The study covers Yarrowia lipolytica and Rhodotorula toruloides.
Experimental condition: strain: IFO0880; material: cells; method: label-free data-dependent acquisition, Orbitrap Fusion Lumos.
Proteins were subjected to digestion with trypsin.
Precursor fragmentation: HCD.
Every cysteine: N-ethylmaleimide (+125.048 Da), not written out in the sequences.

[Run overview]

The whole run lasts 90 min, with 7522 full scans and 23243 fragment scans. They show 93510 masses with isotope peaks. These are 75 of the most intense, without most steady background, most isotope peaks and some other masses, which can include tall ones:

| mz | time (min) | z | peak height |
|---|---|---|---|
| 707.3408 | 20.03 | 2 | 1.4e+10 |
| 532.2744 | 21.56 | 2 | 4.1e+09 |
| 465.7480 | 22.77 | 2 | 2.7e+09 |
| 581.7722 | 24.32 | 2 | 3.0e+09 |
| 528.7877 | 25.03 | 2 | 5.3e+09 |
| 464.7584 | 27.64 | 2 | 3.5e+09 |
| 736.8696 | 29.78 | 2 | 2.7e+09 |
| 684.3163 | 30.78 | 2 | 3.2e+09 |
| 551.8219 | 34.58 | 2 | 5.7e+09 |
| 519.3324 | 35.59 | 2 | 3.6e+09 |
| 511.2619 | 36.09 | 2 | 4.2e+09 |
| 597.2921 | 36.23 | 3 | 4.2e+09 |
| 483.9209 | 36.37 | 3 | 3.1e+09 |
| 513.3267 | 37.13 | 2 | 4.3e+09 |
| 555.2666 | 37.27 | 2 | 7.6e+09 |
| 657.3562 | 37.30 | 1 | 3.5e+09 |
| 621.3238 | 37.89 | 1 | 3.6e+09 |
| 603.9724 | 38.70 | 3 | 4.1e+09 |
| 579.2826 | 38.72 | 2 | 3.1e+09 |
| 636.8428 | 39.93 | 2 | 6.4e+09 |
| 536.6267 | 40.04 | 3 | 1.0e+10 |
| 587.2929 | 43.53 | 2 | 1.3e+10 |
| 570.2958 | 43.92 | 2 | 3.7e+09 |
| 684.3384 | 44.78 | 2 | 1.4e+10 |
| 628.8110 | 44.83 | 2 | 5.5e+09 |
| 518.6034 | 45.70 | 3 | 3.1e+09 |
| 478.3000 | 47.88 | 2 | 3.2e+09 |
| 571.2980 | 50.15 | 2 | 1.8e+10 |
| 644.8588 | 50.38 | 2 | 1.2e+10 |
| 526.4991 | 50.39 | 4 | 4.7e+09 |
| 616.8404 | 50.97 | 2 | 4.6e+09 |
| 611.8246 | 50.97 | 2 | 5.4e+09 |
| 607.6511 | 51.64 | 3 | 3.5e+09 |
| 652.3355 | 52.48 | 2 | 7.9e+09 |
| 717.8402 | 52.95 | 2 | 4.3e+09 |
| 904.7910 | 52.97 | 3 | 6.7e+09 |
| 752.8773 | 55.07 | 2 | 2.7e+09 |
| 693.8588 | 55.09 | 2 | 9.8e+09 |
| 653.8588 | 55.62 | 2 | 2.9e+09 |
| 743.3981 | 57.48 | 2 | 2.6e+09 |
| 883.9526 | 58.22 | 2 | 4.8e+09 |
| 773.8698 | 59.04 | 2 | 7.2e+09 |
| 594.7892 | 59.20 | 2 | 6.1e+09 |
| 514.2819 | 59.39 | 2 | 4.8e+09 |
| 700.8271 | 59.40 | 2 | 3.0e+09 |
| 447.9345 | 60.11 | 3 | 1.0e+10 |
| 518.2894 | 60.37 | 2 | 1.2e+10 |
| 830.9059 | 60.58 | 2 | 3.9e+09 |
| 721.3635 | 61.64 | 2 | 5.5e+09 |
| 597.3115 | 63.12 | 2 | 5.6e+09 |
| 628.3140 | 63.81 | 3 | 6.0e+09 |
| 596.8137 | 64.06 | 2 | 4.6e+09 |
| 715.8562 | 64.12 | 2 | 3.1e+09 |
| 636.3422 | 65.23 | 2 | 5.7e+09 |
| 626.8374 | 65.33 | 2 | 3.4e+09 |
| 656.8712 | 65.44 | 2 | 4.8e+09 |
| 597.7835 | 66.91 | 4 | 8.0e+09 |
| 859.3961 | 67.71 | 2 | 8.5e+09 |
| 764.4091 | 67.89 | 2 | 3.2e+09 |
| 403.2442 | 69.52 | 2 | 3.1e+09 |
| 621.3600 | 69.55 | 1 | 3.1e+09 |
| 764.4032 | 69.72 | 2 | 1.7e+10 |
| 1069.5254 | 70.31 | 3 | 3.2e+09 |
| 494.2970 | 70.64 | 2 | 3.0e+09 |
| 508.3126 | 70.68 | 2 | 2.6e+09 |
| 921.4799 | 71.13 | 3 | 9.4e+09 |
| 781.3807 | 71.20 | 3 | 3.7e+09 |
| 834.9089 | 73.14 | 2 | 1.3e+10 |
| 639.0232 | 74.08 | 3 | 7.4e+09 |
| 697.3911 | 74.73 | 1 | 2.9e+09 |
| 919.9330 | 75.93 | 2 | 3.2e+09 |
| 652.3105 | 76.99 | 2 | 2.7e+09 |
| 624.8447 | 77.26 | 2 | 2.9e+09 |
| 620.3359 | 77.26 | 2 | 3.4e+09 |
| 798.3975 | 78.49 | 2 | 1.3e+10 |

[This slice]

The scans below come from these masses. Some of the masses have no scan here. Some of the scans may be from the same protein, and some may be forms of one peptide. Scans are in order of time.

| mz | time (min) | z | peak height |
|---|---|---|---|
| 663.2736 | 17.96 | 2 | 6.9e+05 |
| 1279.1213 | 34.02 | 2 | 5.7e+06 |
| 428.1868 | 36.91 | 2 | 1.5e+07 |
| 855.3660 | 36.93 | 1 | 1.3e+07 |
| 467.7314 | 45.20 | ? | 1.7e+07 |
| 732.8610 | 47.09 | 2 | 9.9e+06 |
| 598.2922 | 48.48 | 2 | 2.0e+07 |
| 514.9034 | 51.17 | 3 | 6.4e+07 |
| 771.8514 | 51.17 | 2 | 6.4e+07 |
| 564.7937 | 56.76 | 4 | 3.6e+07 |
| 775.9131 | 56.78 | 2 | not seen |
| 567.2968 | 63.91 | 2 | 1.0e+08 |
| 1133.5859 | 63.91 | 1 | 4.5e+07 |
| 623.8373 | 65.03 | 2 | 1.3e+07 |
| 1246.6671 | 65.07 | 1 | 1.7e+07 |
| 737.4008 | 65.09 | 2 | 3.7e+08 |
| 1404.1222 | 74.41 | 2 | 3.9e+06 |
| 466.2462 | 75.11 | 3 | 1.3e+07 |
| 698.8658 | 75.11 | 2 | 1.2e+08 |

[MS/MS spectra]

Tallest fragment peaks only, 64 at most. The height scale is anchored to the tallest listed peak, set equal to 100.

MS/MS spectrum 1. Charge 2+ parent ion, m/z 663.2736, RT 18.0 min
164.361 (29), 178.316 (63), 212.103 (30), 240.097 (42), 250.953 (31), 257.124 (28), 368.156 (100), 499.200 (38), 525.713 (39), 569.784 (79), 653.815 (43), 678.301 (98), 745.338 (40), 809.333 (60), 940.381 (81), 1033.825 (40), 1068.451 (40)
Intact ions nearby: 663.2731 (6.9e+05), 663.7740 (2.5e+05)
Best hit: EQQMMGM(+15.99)NQGR
Reliability: fairly confident
Protein: BY PROTMAP: gi|630343015|ref|XP_007860808.1| ANTH-domain-containing protein [Gloeophyllum trabeum ATCC 11539] gi|521730305|gb|EPQ60388.1| ANTH-domain-containing protein [Gloeophyllum trabeum ATCC 1... (FGENESH: predicted gene_5.306, A0A0K3CEC7)
Peak assignments:
- 678.301: y6
- 809.333: y7
- 940.381: y8
- 1068.451: y9
- 745.338: y7-CH4SO
- 240.097: b2-H2O
- 368.156: b3-H2O
- 499.200: b4-H2O
- 257.124: internal QQ

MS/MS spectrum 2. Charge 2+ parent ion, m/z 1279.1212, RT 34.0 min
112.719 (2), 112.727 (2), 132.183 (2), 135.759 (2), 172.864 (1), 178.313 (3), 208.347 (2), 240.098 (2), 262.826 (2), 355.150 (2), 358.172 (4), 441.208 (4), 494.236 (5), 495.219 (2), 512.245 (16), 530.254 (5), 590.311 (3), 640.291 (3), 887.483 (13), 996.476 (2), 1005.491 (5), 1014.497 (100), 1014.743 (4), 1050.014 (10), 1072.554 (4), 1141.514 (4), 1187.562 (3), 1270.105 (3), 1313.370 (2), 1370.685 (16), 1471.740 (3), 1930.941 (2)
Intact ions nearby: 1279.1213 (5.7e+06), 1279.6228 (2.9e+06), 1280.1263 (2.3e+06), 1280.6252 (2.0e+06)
Best hit: SAQATAPPSSSTTPNSGQPTVQSEVK
Reliability: fairly confident
Protein: BY PROTMAP: gi|472586809|gb|EMS24328.1| 26S proteasome non-atpase regulatory subunit 9 [Rhodosporidium toruloides NP11] gi|647398222|emb|CDR41918.1| RHTO0S06e07800g1_1 [Rhodosporidium toruloides] (FGENESH: predicted gene_3.492, A0A0K3CCA0)
Peak assignments:
- 590.311: y5
- 887.483: y8
- 1072.554: y10
- 1370.685: y13
- 1471.740: y14
- 1930.941: y19
- 1014.497: y20²⁺
- 1050.014: y21²⁺
- 358.172: b4
- 530.254: b6
- 1187.562: b13
- 1005.491: y20-H2O²⁺
- 441.208: b5-H2O
- 512.245: b6-H2O
- 1270.105: p-H2O²⁺

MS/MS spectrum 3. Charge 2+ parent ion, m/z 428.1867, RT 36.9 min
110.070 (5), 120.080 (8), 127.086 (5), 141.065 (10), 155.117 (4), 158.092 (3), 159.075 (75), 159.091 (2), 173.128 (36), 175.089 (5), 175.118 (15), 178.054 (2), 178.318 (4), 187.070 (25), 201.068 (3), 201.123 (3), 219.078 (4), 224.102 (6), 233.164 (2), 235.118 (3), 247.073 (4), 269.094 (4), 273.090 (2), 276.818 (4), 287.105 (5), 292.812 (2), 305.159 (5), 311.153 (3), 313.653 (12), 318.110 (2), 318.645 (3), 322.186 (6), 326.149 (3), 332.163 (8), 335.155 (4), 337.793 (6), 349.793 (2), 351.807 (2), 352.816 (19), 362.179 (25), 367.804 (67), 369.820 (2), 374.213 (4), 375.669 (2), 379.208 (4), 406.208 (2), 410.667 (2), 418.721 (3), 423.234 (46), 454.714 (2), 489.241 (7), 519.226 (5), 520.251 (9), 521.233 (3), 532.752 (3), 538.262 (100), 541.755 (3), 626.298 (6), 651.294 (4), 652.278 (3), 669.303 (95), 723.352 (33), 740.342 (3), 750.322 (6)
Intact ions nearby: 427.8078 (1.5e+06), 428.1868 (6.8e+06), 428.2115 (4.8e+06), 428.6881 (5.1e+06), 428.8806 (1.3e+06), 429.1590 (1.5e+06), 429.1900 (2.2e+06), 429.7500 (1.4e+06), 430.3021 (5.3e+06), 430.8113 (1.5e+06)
Best hit: DAMDTFR
Reliability: fairly confident
Protein: Protein farnesyltransferase/geranylgeranyltransferase type-1 subunit alpha (FGENESH: predicted gene_2.132, A0A0K3C8X1)
Peak assignments:
- 175.118: y1
- 322.186: y2
- 423.234: y3
- 538.262: y4
- 669.303: y5
- 335.155: y5²⁺
- 740.342: y6
- 187.070: b2
- 318.110: b3
- 158.092: y1-NH3
- 305.159: y2-NH3
- 406.208: y3-NH3
- 520.251: y4-H2O
- 521.233: y4-NH3
- 651.294: y5-H2O
- 652.278: y5-NH3
- 326.149: y5-H2O²⁺
- 159.075: a2
- 219.078: internal MD-CO
- 247.073: internal MD
- 120.080: Imm-F

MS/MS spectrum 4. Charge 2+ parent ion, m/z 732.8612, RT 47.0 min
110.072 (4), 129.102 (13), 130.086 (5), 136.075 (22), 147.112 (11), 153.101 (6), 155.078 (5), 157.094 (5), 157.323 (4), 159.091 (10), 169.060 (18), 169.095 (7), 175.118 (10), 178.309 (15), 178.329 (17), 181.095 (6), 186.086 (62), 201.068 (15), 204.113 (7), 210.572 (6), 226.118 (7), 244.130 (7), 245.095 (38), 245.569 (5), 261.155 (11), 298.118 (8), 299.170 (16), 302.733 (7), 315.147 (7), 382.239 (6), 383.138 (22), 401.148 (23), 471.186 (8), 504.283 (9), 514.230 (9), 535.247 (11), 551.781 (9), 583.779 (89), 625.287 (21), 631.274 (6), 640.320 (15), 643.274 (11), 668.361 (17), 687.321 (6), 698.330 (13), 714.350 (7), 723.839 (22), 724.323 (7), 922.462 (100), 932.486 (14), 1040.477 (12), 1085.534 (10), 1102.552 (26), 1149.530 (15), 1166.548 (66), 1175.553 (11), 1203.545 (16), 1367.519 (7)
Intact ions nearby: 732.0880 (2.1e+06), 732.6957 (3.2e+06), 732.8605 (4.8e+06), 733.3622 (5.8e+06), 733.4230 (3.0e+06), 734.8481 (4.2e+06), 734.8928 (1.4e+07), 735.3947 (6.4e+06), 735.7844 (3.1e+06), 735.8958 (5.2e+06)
Best hit: GQLPM(+15.99)PSIGYGSNK
Reliability: confident
Protein: 60S ribosomal protein L32 (FGENESH: predicted gene_2.701, A0A061BI04)
Peak assignments:
- 147.112: y1
- 261.155: y2
- 625.287: y6
- 922.462: y9
- 535.247: y10²⁺
- 1166.548: y11
- 583.779: y11²⁺
- 186.086: b2
- 299.170: b3
- 640.320: b6
- 129.102: y1-H2O
- 130.086: y1-NH3
- 244.130: y2-NH3
- 1102.552: y11-CH4SO
- 1149.530: y11-NH3
- 551.781: y11-CH4SO²⁺
- 169.060: b2-NH3
- 245.095: internal PM(+15.99)
- 136.075: Imm-Y

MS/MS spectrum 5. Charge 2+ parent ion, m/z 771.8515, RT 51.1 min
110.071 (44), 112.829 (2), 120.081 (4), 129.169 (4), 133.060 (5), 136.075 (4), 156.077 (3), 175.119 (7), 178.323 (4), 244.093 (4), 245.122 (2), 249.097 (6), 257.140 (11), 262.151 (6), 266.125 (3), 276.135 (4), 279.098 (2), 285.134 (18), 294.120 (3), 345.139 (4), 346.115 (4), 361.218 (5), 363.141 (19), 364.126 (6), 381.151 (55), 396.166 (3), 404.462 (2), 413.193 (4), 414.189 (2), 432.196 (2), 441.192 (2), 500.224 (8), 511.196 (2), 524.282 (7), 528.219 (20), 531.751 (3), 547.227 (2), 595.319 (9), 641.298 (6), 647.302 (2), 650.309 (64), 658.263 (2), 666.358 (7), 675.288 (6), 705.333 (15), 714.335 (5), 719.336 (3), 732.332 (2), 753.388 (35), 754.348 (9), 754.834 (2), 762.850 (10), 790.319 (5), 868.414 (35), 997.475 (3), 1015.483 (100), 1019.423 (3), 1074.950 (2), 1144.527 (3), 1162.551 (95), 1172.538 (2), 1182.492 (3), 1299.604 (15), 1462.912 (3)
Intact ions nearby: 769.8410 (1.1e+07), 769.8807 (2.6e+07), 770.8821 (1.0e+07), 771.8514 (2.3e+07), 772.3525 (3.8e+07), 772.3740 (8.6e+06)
Best hit: DQHFFDSAAYVSR
Reliability: confident
Protein: RHTO0S21e01068g1_1 (RHTO0S_21e01068g, A0A061BLP9)
Peak assignments:
- 175.119: y1
- 262.151: y2
- 361.218: y3
- 524.282: y4
- 595.319: y5
- 666.358: y6
- 753.388: y7
- 868.414: y8
- 1015.483: y9
- 1162.551: y10
- 1299.604: y11
- 650.309: y11²⁺
- 714.335: y12²⁺
- 244.093: b2
- 381.151: b3
- 528.219: b4
- 675.288: b5
- 790.319: b6
- 1019.423: b9
- 1182.492: b10
- 245.122: y2-NH3
- 997.475: y9-H2O
- 641.298: y11-H2O²⁺
- 705.333: y12-H2O²⁺
- 363.141: b3-H2O
- 364.126: b3-NH3
- 511.196: b4-NH3
- 658.263: b5-NH3
- 500.224: a4
- 762.850: p-H2O²⁺
- 257.140: internal HF-CO
- 266.125: internal QH
- 285.134: internal HF
- 345.139: internal DSAA
- 413.193: internal QHF
- 547.227: internal HFFD
- 110.071: Imm-H
- 120.081: Imm-F
- 136.075: Imm-Y

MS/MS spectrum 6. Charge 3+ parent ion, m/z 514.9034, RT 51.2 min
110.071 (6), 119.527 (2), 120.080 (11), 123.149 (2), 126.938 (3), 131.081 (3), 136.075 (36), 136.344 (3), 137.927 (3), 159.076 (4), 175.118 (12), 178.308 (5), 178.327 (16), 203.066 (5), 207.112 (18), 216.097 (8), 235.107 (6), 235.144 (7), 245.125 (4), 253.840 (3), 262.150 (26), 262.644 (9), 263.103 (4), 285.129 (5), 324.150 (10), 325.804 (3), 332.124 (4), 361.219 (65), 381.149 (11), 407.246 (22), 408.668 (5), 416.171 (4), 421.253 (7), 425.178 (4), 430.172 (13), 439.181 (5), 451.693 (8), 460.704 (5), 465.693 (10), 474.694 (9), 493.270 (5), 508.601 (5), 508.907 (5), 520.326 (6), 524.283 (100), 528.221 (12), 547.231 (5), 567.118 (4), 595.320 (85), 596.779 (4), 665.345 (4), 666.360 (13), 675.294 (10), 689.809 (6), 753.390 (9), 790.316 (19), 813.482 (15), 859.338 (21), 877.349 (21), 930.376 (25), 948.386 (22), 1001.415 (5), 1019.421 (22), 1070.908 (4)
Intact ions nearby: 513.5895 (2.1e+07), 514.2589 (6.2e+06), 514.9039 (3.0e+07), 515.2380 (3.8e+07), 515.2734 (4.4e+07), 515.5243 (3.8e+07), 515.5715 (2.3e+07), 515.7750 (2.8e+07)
The same neutral mass as scan 5, at another charge and at about the same time. The peaks in common include scan 5's b9, y1, y2, y3, y4, y5, y6 and y7.
Best hit: DQHFFDSAAYVSR
Reliability: confident
Protein: RHTO0S21e01068g1_1 (RHTO0S_21e01068g, A0A061BLP9)
Peak assignments:
- 175.118: y1
- 262.150: y2
- 361.219: y3
- 524.283: y4
- 262.644: y4²⁺
- 595.320: y5
- 666.360: y6
- 753.390: y7
- 381.149: b3
- 528.221: b4
- 675.294: b5
- 790.316: b6
- 877.349: b7
- 439.181: b7²⁺
- 948.386: b8
- 474.694: b8²⁺
- 1019.421: b9
- 245.125: y2-NH3
- 859.338: b7-H2O
- 430.172: b7-H2O²⁺
- 930.376: b8-H2O
- 465.693: b8-H2O²⁺
- 1001.415: b9-H2O
- 216.097: a2
- 508.907: p-H2O³⁺
- 131.081: internal SA-CO
- 159.076: internal SA
- 203.066: internal DS
- 207.112: internal AY-CO
- 235.107: internal AY
- 263.103: internal FD
- 547.231: internal HFFD
- 110.071: Imm-H
- 120.080: Imm-F
- 136.075: Imm-Y

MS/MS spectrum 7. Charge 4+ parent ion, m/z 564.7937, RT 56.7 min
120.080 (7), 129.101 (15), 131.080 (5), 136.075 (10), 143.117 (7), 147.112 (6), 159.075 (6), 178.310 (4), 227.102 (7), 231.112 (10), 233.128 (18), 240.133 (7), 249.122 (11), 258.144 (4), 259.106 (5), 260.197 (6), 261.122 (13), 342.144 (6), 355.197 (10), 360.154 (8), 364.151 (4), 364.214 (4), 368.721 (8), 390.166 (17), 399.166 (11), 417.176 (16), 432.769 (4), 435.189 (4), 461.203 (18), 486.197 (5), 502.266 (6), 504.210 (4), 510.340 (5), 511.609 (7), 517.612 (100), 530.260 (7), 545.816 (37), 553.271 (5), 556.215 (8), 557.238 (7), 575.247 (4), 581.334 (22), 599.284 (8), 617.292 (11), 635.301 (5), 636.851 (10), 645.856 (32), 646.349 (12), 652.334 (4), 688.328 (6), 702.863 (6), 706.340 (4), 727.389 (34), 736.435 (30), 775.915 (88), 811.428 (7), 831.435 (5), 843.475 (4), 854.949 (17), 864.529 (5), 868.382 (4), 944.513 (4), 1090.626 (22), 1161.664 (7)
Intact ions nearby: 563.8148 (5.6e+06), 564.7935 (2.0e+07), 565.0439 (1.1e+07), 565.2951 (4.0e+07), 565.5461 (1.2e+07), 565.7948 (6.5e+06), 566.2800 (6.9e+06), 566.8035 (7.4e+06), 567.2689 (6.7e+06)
Best hit: EFTGISAPYEAPEKPELHIK
Reliability: leaning
Could also be: EFTGISAPYEAPEKPEIHIK (doubtful)
Protein: Adenylyl-sulfate kinase (FGENESH: predicted gene_1.301, A0A061AW89)
Peak assignments under the best match:
- 147.112: y1
- 260.197: y2
- 510.340: y4
- 736.435: y6
- 368.721: y6²⁺
- 864.529: y7
- 432.769: y7²⁺
- 1090.626: y9
- 545.816: y9²⁺
- 364.214: y9³⁺
- 1161.664: y10
- 581.334: y10²⁺
- 645.856: y11²⁺
- 727.389: y12²⁺
- 775.915: y13²⁺
- 517.612: y13³⁺
- 811.428: y14²⁺
- 854.949: y15²⁺
- 435.189: b4
- 635.301: b6
- 706.340: b7
- 129.101: y1-H2O
- 636.851: y11-H2O²⁺
- 259.106: b2-H2O
- 360.154: b3-H2O
- 417.176: b4-H2O
- 530.260: b5-H2O
- 617.292: b6-H2O
- 688.328: b7-H2O
- 249.122: a2
- 131.080: internal TG-CO
- 159.075: internal TG
- 227.102: internal PE
- 233.128: internal PY-CO
- 240.133: internal EK-H2O
- 258.144: internal EK
- 261.122: internal PY
- 355.197: internal PEK
- 364.151: internal YEA
- 390.166: internal PYE
- 461.203: internal APYE
- 120.080: Imm-F
- 136.075: Imm-Y

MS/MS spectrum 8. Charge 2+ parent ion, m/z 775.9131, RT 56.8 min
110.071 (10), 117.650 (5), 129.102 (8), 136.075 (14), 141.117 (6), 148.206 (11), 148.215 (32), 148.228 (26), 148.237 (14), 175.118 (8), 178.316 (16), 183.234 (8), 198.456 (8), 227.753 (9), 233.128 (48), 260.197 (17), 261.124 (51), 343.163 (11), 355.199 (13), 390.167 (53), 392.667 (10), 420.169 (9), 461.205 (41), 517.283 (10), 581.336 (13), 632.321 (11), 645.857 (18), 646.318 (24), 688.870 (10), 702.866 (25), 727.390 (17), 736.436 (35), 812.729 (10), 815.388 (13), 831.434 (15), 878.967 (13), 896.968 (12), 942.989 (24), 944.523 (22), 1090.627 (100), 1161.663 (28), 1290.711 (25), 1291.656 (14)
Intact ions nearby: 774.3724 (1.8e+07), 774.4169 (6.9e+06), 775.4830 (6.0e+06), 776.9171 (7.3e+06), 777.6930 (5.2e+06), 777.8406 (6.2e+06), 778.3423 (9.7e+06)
Best hit: PYEAPEKPELHIK
Reliability: leaning
Could also be: PYEAPEKPEIHIK (doubtful)
Protein: Adenylyl-sulfate kinase (FGENESH: predicted gene_1.301, A0A061AW89)
Peak assignments under the best match:
- 260.197: y2
- 736.436: y6
- 1090.627: y9
- 1161.663: y10
- 581.336: y10²⁺
- 1290.711: y11
- 645.857: y11²⁺
- 727.390: y12²⁺
- 261.124: b2
- 390.167: b3
- 461.205: b4
- 815.388: b7
- 646.318: b11²⁺
- 702.866: b12²⁺
- 129.102: y1-H2O
- 233.128: a2
- 355.199: internal PEK
- 110.071: Imm-H
- 136.075: Imm-Y

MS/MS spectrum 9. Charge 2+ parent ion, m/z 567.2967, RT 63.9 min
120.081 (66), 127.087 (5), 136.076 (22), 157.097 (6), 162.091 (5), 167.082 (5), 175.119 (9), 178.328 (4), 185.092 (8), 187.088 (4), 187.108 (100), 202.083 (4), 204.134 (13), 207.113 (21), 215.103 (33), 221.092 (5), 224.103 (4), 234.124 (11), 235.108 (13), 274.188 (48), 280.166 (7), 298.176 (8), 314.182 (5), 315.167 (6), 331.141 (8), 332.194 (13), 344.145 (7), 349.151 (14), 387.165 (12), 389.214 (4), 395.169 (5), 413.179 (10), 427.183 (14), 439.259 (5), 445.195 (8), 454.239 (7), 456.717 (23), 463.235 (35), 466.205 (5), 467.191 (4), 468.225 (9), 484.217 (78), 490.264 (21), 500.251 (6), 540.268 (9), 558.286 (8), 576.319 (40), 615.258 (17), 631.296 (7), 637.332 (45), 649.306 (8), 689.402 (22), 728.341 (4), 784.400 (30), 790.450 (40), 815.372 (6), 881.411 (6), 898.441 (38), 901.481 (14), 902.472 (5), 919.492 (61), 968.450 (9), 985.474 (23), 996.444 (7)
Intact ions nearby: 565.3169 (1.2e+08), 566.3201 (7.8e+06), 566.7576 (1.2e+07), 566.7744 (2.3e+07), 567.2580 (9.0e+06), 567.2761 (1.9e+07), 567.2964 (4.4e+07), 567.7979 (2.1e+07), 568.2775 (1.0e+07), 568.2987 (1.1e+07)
Best hit: DVETLLMQGK
Reliability: confident
Protein: 60S ribosomal protein L32 (FGENESH: predicted gene_2.701, A0A061BI04)
Peak assignments:
- 204.134: y2
- 332.194: y3
- 463.235: y4
- 576.319: y5
- 689.402: y6
- 790.450: y7
- 919.492: y8
- 215.103: b2
- 344.145: b3
- 445.195: b4
- 314.182: y3-H2O
- 315.167: y3-NH3
- 901.481: y8-H2O
- 902.472: y8-NH3
- 427.183: b4-H2O
- 540.268: b5-H2O
- 187.108: a2
Apparently also in the isolation window: FSNFFTDVR (2+, m/z 566.77): y1 175.119, b2 235.108, y2 274.188, b3 349.151, y3 389.214, y4 490.264, y5 637.332, y6 784.400, y7 898.441, y8 985.474

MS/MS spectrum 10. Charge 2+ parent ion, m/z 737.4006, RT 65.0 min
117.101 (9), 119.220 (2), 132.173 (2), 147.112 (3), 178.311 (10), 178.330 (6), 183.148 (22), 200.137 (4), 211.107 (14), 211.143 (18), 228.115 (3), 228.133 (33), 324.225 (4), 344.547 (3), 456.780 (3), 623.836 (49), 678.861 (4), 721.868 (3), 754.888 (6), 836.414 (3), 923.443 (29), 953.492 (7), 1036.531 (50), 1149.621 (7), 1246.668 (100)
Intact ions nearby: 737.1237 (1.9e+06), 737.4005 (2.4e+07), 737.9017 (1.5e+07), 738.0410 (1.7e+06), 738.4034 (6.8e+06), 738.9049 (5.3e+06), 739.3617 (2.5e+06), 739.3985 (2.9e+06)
Best hit: VQPILSDEVQAFK
Reliability: confident
Protein: BY PROTMAP: gi|630343015|ref|XP_007860808.1| ANTH-domain-containing protein [Gloeophyllum trabeum ATCC 11539] gi|521730305|gb|EPQ60388.1| ANTH-domain-containing protein [Gloeophyllum trabeum ATCC 1... (FGENESH: predicted gene_5.306, A0A0K3CEC7)
Peak assignments:
- 147.112: y1
- 836.414: y7
- 923.443: y8
- 1036.531: y9
- 1149.621: y10
- 1246.668: y11
- 623.836: y11²⁺
- 228.133: b2
- 678.861: y12-H2O²⁺
- 211.107: b2-NH3
- 200.137: a2
- 183.148: internal PI-CO
- 211.143: internal PI
- 324.225: internal PIL

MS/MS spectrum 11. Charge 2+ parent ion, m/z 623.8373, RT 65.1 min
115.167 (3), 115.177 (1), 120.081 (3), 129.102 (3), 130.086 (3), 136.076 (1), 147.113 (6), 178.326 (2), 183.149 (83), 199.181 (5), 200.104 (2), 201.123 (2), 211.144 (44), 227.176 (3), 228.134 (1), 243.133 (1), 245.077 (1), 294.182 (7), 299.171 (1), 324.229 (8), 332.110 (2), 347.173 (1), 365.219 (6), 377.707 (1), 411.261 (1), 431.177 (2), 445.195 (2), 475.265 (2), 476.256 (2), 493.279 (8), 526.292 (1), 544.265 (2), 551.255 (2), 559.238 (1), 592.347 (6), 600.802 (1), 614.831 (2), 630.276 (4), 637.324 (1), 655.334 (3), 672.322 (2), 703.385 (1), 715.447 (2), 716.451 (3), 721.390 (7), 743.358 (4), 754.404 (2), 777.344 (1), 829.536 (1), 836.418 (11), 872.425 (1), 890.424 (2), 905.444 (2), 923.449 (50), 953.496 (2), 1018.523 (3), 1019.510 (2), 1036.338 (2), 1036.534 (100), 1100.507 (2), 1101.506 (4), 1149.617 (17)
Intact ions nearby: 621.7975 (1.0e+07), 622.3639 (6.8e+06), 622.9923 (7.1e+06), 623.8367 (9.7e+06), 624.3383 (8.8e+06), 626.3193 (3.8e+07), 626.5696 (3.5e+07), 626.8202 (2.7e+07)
Compared with scan 10, this peptide measures about 227.13 Da lighter. Shared peaks include that scan's y1, y7, y8, y9 and y10.
Best hit: PILSDEVQAFK
Reliability: confident
Protein: BY PROTMAP: gi|630343015|ref|XP_007860808.1| ANTH-domain-containing protein [Gloeophyllum trabeum ATCC 11539] gi|521730305|gb|EPQ60388.1| ANTH-domain-containing protein [Gloeophyllum trabeum ATCC 1... (FGENESH: predicted gene_5.306, A0A0K3CEC7)
Peak assignments:
- 147.113: y1
- 294.182: y2
- 365.219: y3
- 493.279: y4
- 592.347: y5
- 721.390: y6
- 836.418: y7
- 923.449: y8
- 1036.534: y9
- 1149.617: y10
- 211.144: b2
- 324.229: b3
- 411.261: b4
- 526.292: b5
- 655.334: b6
- 754.404: b7
- 953.496: b9
- 129.102: y1-H2O
- 130.086: y1-NH3
- 475.265: y4-H2O
- 476.256: y4-NH3
- 703.385: y6-H2O
- 905.444: y8-H2O
- 1018.523: y9-H2O
- 1019.510: y9-NH3
- 637.324: b6-H2O
- 183.149: a2
- 614.831: p-H2O²⁺
- 199.181: internal IL-CO
- 200.104: internal QA
- 201.123: internal LS
- 227.176: internal IL
- 228.134: internal VQ
- 245.077: internal DE
- 299.171: internal VQA
- 332.110: internal SDE
- 347.173: internal QAF
- 431.177: internal SDEV
- 445.195: internal LSDE
- 120.081: Imm-F

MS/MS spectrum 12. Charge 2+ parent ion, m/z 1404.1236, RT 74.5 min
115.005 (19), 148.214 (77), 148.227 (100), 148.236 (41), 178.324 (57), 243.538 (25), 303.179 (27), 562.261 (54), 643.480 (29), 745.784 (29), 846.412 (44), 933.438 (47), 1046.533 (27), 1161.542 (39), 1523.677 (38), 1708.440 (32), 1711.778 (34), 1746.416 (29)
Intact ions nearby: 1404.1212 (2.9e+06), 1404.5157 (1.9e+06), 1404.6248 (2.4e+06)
Best hit: TFEDAAEQGFSTTNFDLSGNISGDQR
Reliability: fairly confident
Protein: Uncharacterized protein (Rt10032_c06g2957, A0A511KEY8)
Peak assignments:
- 303.179: y2
- 562.261: y5
- 846.412: y8
- 933.438: y9
- 1046.533: y10
- 1161.542: y11
- 1711.778: y16

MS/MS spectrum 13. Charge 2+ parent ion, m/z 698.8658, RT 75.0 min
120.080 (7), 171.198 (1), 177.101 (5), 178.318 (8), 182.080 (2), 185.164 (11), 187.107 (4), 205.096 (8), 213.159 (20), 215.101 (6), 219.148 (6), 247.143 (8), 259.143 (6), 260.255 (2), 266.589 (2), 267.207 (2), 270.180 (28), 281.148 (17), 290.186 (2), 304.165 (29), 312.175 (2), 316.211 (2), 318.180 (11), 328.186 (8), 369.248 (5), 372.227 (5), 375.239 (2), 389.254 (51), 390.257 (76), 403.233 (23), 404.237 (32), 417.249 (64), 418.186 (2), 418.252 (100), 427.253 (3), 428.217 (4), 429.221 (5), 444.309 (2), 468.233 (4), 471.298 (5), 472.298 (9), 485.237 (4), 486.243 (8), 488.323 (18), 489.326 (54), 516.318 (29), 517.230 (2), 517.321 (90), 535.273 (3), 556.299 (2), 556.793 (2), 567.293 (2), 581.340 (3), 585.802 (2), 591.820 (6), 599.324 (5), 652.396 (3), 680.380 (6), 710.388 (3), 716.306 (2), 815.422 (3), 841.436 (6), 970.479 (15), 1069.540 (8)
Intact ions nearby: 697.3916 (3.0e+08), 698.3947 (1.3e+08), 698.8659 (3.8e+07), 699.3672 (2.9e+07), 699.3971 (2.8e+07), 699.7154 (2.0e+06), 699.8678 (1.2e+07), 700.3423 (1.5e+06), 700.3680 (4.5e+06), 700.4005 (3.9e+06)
Best hit: DVLVEMEGLVHR
Reliability: fairly confident
Protein: BY PROTMAP: gi|472586809|gb|EMS24328.1| 26S proteasome non-atpase regulatory subunit 9 [Rhodosporidium toruloides NP11] gi|647398222|emb|CDR41918.1| RHTO0S06e07800g1_1 [Rhodosporidium toruloides] (FGENESH: predicted gene_3.492, A0A0K3CCA0)
Peak assignments:
- 312.175: y2
- 581.340: y5
- 710.388: y6
- 841.436: y7
- 970.479: y8
- 1069.540: y9
- 535.273: y9²⁺
- 591.820: y10²⁺
- 215.101: b2
- 328.186: b3
- 427.253: b4
- 556.299: b5
- 187.107: a2

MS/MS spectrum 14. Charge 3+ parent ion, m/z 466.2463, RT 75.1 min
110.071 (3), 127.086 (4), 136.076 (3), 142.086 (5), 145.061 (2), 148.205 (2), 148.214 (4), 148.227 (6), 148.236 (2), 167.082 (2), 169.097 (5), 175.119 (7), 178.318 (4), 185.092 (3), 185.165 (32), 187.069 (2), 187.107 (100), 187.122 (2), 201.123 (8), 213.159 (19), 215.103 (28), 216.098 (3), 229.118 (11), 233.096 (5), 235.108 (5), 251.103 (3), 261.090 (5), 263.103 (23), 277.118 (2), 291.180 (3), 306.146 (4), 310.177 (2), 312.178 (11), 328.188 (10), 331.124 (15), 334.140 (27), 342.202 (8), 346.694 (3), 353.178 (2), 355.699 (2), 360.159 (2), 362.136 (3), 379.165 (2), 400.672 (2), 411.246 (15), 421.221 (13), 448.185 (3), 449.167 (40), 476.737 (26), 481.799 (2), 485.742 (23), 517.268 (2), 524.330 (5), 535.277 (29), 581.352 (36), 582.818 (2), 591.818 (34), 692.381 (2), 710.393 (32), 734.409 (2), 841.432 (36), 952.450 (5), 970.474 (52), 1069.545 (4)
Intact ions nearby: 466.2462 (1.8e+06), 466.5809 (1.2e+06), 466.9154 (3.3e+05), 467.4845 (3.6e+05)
The same neutral mass as scan 13, in a different charge state and at about the same time. Shared peaks include scan 13's y2, y5, y6, y7, y8, y9, y9²⁺ and y10²⁺.
Best hit: DVLVEMEGLVHR
Reliability: confident
Protein: BY PROTMAP: gi|472586809|gb|EMS24328.1| 26S proteasome non-atpase regulatory subunit 9 [Rhodosporidium toruloides NP11] gi|647398222|emb|CDR41918.1| RHTO0S06e07800g1_1 [Rhodosporidium toruloides] (FGENESH: predicted gene_3.492, A0A0K3CCA0)
Peak assignments:
- 175.119: y1
- 312.178: y2
- 411.246: y3
- 524.330: y4
- 581.352: y5
- 291.180: y5²⁺
- 710.393: y6
- 355.699: y6²⁺
- 841.432: y7
- 421.221: y7²⁺
- 970.474: y8
- 485.742: y8²⁺
- 1069.545: y9
- 535.277: y9²⁺
- 591.818: y10²⁺
- 215.103: b2
- 328.188: b3
- 692.381: y6-H2O
- 346.694: y6-H2O²⁺
- 476.737: y8-H2O²⁺
- 582.818: y10-H2O²⁺
- 310.177: b3-H2O
- 187.107: a2
- 185.165: internal VL-CO
- 187.069: internal EG
- 201.123: internal VE-CO
- 213.159: internal VL
- 229.118: internal VE
- 233.096: internal EM-CO
- 261.090: internal EM
- 342.202: internal LVE
- 360.159: internal VEM
- 110.071: Imm-H

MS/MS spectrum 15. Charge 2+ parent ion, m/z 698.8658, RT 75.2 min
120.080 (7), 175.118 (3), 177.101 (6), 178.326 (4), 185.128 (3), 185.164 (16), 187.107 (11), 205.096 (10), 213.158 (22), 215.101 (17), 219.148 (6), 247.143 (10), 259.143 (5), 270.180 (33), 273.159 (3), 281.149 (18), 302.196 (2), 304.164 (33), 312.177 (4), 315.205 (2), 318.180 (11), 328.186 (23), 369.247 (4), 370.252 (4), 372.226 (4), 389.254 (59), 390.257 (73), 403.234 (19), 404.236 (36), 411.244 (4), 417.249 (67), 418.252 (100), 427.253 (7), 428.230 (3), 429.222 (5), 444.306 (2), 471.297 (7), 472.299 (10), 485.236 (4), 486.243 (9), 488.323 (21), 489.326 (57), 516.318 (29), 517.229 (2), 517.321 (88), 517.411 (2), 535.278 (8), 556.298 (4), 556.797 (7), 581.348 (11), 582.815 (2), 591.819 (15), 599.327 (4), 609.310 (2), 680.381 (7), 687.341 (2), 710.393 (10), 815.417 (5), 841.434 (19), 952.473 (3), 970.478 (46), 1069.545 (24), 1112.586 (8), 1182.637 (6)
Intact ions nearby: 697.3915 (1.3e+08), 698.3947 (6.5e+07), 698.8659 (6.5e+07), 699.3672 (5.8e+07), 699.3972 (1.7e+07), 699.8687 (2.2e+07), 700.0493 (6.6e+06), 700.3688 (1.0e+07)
Same precursor as scan 13 and at about the same time. The peaks in common include scan 13's y2, y5, y6, y7, y8, y9, y9²⁺ and y10²⁺.
Best hit: DVLVEMEGLVHR
Reliability: confident
Protein: BY PROTMAP: gi|472586809|gb|EMS24328.1| 26S proteasome non-atpase regulatory subunit 9 [Rhodosporidium toruloides NP11] gi|647398222|emb|CDR41918.1| RHTO0S06e07800g1_1 [Rhodosporidium toruloides] (FGENESH: predicted gene_3.492, A0A0K3CCA0)
Peak assignments:
- 175.118: y1
- 312.177: y2
- 411.244: y3
- 581.348: y5
- 710.393: y6
- 841.434: y7
- 970.478: y8
- 1069.545: y9
- 535.278: y9²⁺
- 1182.637: y10
- 591.819: y10²⁺
- 215.101: b2
- 328.186: b3
- 427.253: b4
- 556.298: b5
- 687.341: b6
- 952.473: y8-H2O
- 582.815: y10-H2O²⁺
- 187.107: a2
- 270.180: internal GLV

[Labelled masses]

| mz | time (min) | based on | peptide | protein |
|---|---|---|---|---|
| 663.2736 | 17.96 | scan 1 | EQQMMGM(+15.99)NQGR | BY PROTMAP: gi|630343015|ref|XP_007860808.1| ANTH-domain-containing protein [Gloeophyllum trabeum ATCC 11539] gi|521730305|gb|EPQ60388.1| ANTH-domain-containing protein [Gloeophyllum trabeum ATCC 1... (A0A0K3CEC7) |
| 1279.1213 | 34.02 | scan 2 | SAQATAPPSSSTTPNSGQPTVQSEVK | BY PROTMAP: gi|472586809|gb|EMS24328.1| 26S proteasome non-atpase regulatory subunit 9 [Rhodosporidium toruloides NP11] gi|647398222|emb|CDR41918.1| RHTO0S06e07800g1_1 [Rhodosporidium toruloides] (A0A0K3CCA0) |
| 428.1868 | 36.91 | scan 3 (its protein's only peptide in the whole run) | DAMDTFR | Protein farnesyltransferase/geranylgeranyltransferase type-1 subunit alpha (A0A0K3C8X1) (rests on one peptide) |
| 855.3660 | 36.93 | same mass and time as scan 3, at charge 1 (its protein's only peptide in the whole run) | DAMDTFR | Protein farnesyltransferase/geranylgeranyltransferase type-1 subunit alpha (A0A0K3C8X1) (rests on one peptide) |
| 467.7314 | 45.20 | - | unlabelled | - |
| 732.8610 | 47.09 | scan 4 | GQLPM(+15.99)PSIGYGSNK | 60S ribosomal protein L32 (A0A061BI04) |
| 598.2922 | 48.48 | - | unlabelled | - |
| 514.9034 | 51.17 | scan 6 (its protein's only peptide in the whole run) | DQHFFDSAAYVSR | RHTO0S21e01068g1_1 (A0A061BLP9) (rests on one peptide) |
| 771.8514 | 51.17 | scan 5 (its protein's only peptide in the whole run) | DQHFFDSAAYVSR | RHTO0S21e01068g1_1 (A0A061BLP9) (rests on one peptide) |
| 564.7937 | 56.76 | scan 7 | EFTGISAPYEAPEKPELHIK (I or L uncertain) | Adenylyl-sulfate kinase (A0A061AW89) |
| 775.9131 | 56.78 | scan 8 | PYEAPEKPELHIK (I or L uncertain) | Adenylyl-sulfate kinase (A0A061AW89) |
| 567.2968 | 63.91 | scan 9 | DVETLLMQGK | 60S ribosomal protein L32 (A0A061BI04) |
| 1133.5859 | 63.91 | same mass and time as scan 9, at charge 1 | DVETLLMQGK | 60S ribosomal protein L32 (A0A061BI04) |
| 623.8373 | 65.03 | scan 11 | PILSDEVQAFK | BY PROTMAP: gi|630343015|ref|XP_007860808.1| ANTH-domain-containing protein [Gloeophyllum trabeum ATCC 11539] gi|521730305|gb|EPQ60388.1| ANTH-domain-containing protein [Gloeophyllum trabeum ATCC 1... (A0A0K3CEC7) |
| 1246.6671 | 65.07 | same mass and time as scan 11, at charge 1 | PILSDEVQAFK | BY PROTMAP: gi|630343015|ref|XP_007860808.1| ANTH-domain-containing protein [Gloeophyllum trabeum ATCC 11539] gi|521730305|gb|EPQ60388.1| ANTH-domain-containing protein [Gloeophyllum trabeum ATCC 1... (A0A0K3CEC7) |
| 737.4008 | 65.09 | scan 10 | VQPILSDEVQAFK | BY PROTMAP: gi|630343015|ref|XP_007860808.1| ANTH-domain-containing protein [Gloeophyllum trabeum ATCC 11539] gi|521730305|gb|EPQ60388.1| ANTH-domain-containing protein [Gloeophyllum trabeum ATCC 1... (A0A0K3CEC7) |
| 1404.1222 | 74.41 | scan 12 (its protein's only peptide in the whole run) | TFEDAAEQGFSTTNFDLSGNISGDQR | Uncharacterized protein (A0A511KEY8) (rests on one peptide) |
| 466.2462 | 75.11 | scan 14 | DVLVEMEGLVHR | BY PROTMAP: gi|472586809|gb|EMS24328.1| 26S proteasome non-atpase regulatory subunit 9 [Rhodosporidium toruloides NP11] gi|647398222|emb|CDR41918.1| RHTO0S06e07800g1_1 [Rhodosporidium toruloides] (A0A0K3CCA0) |
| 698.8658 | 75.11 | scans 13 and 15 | DVLVEMEGLVHR | BY PROTMAP: gi|472586809|gb|EMS24328.1| 26S proteasome non-atpase regulatory subunit 9 [Rhodosporidium toruloides NP11] gi|647398222|emb|CDR41918.1| RHTO0S06e07800g1_1 [Rhodosporidium toruloides] (A0A0K3CCA0) |

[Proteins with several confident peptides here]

- Scans 1, 10 and 11: 3 peptides of BY PROTMAP: gi|630343015|ref|XP_007860808.1| ANTH-domain-containing protein [Gloeophyllum trabeum ATCC 11539] gi|521730305|gb|EPQ60388.1| ANTH-domain-containing protein [Gloeophyllum trabeum ATCC 1... (FGENESH: predicted gene_5.306, A0A0K3CEC7). These scans cover residues 82-94 and 388-398 of its 1073 residues.
- Scans 2, 13, 14 and 15: 2 peptides of BY PROTMAP: gi|472586809|gb|EMS24328.1| 26S proteasome non-atpase regulatory subunit 9 [Rhodosporidium toruloides NP11] gi|647398222|emb|CDR41918.1| RHTO0S06e07800g1_1 [Rhodosporidium toruloides] (FGENESH: predicted gene_3.492, A0A0K3CCA0). These scans cover residues 12-37 and 100-111 of its 251 residues.
- Scans 4 and 9: 2 peptides of 60S ribosomal protein L32 (FGENESH: predicted gene_2.701, A0A061BI04). These scans cover residues 47-60 and 80-89 of its 130 residues.
- Scans 7 and 8: 2 peptides of Adenylyl-sulfate kinase (FGENESH: predicted gene_1.301, A0A061AW89). These scans cover residues 166-185 of its 208 residues.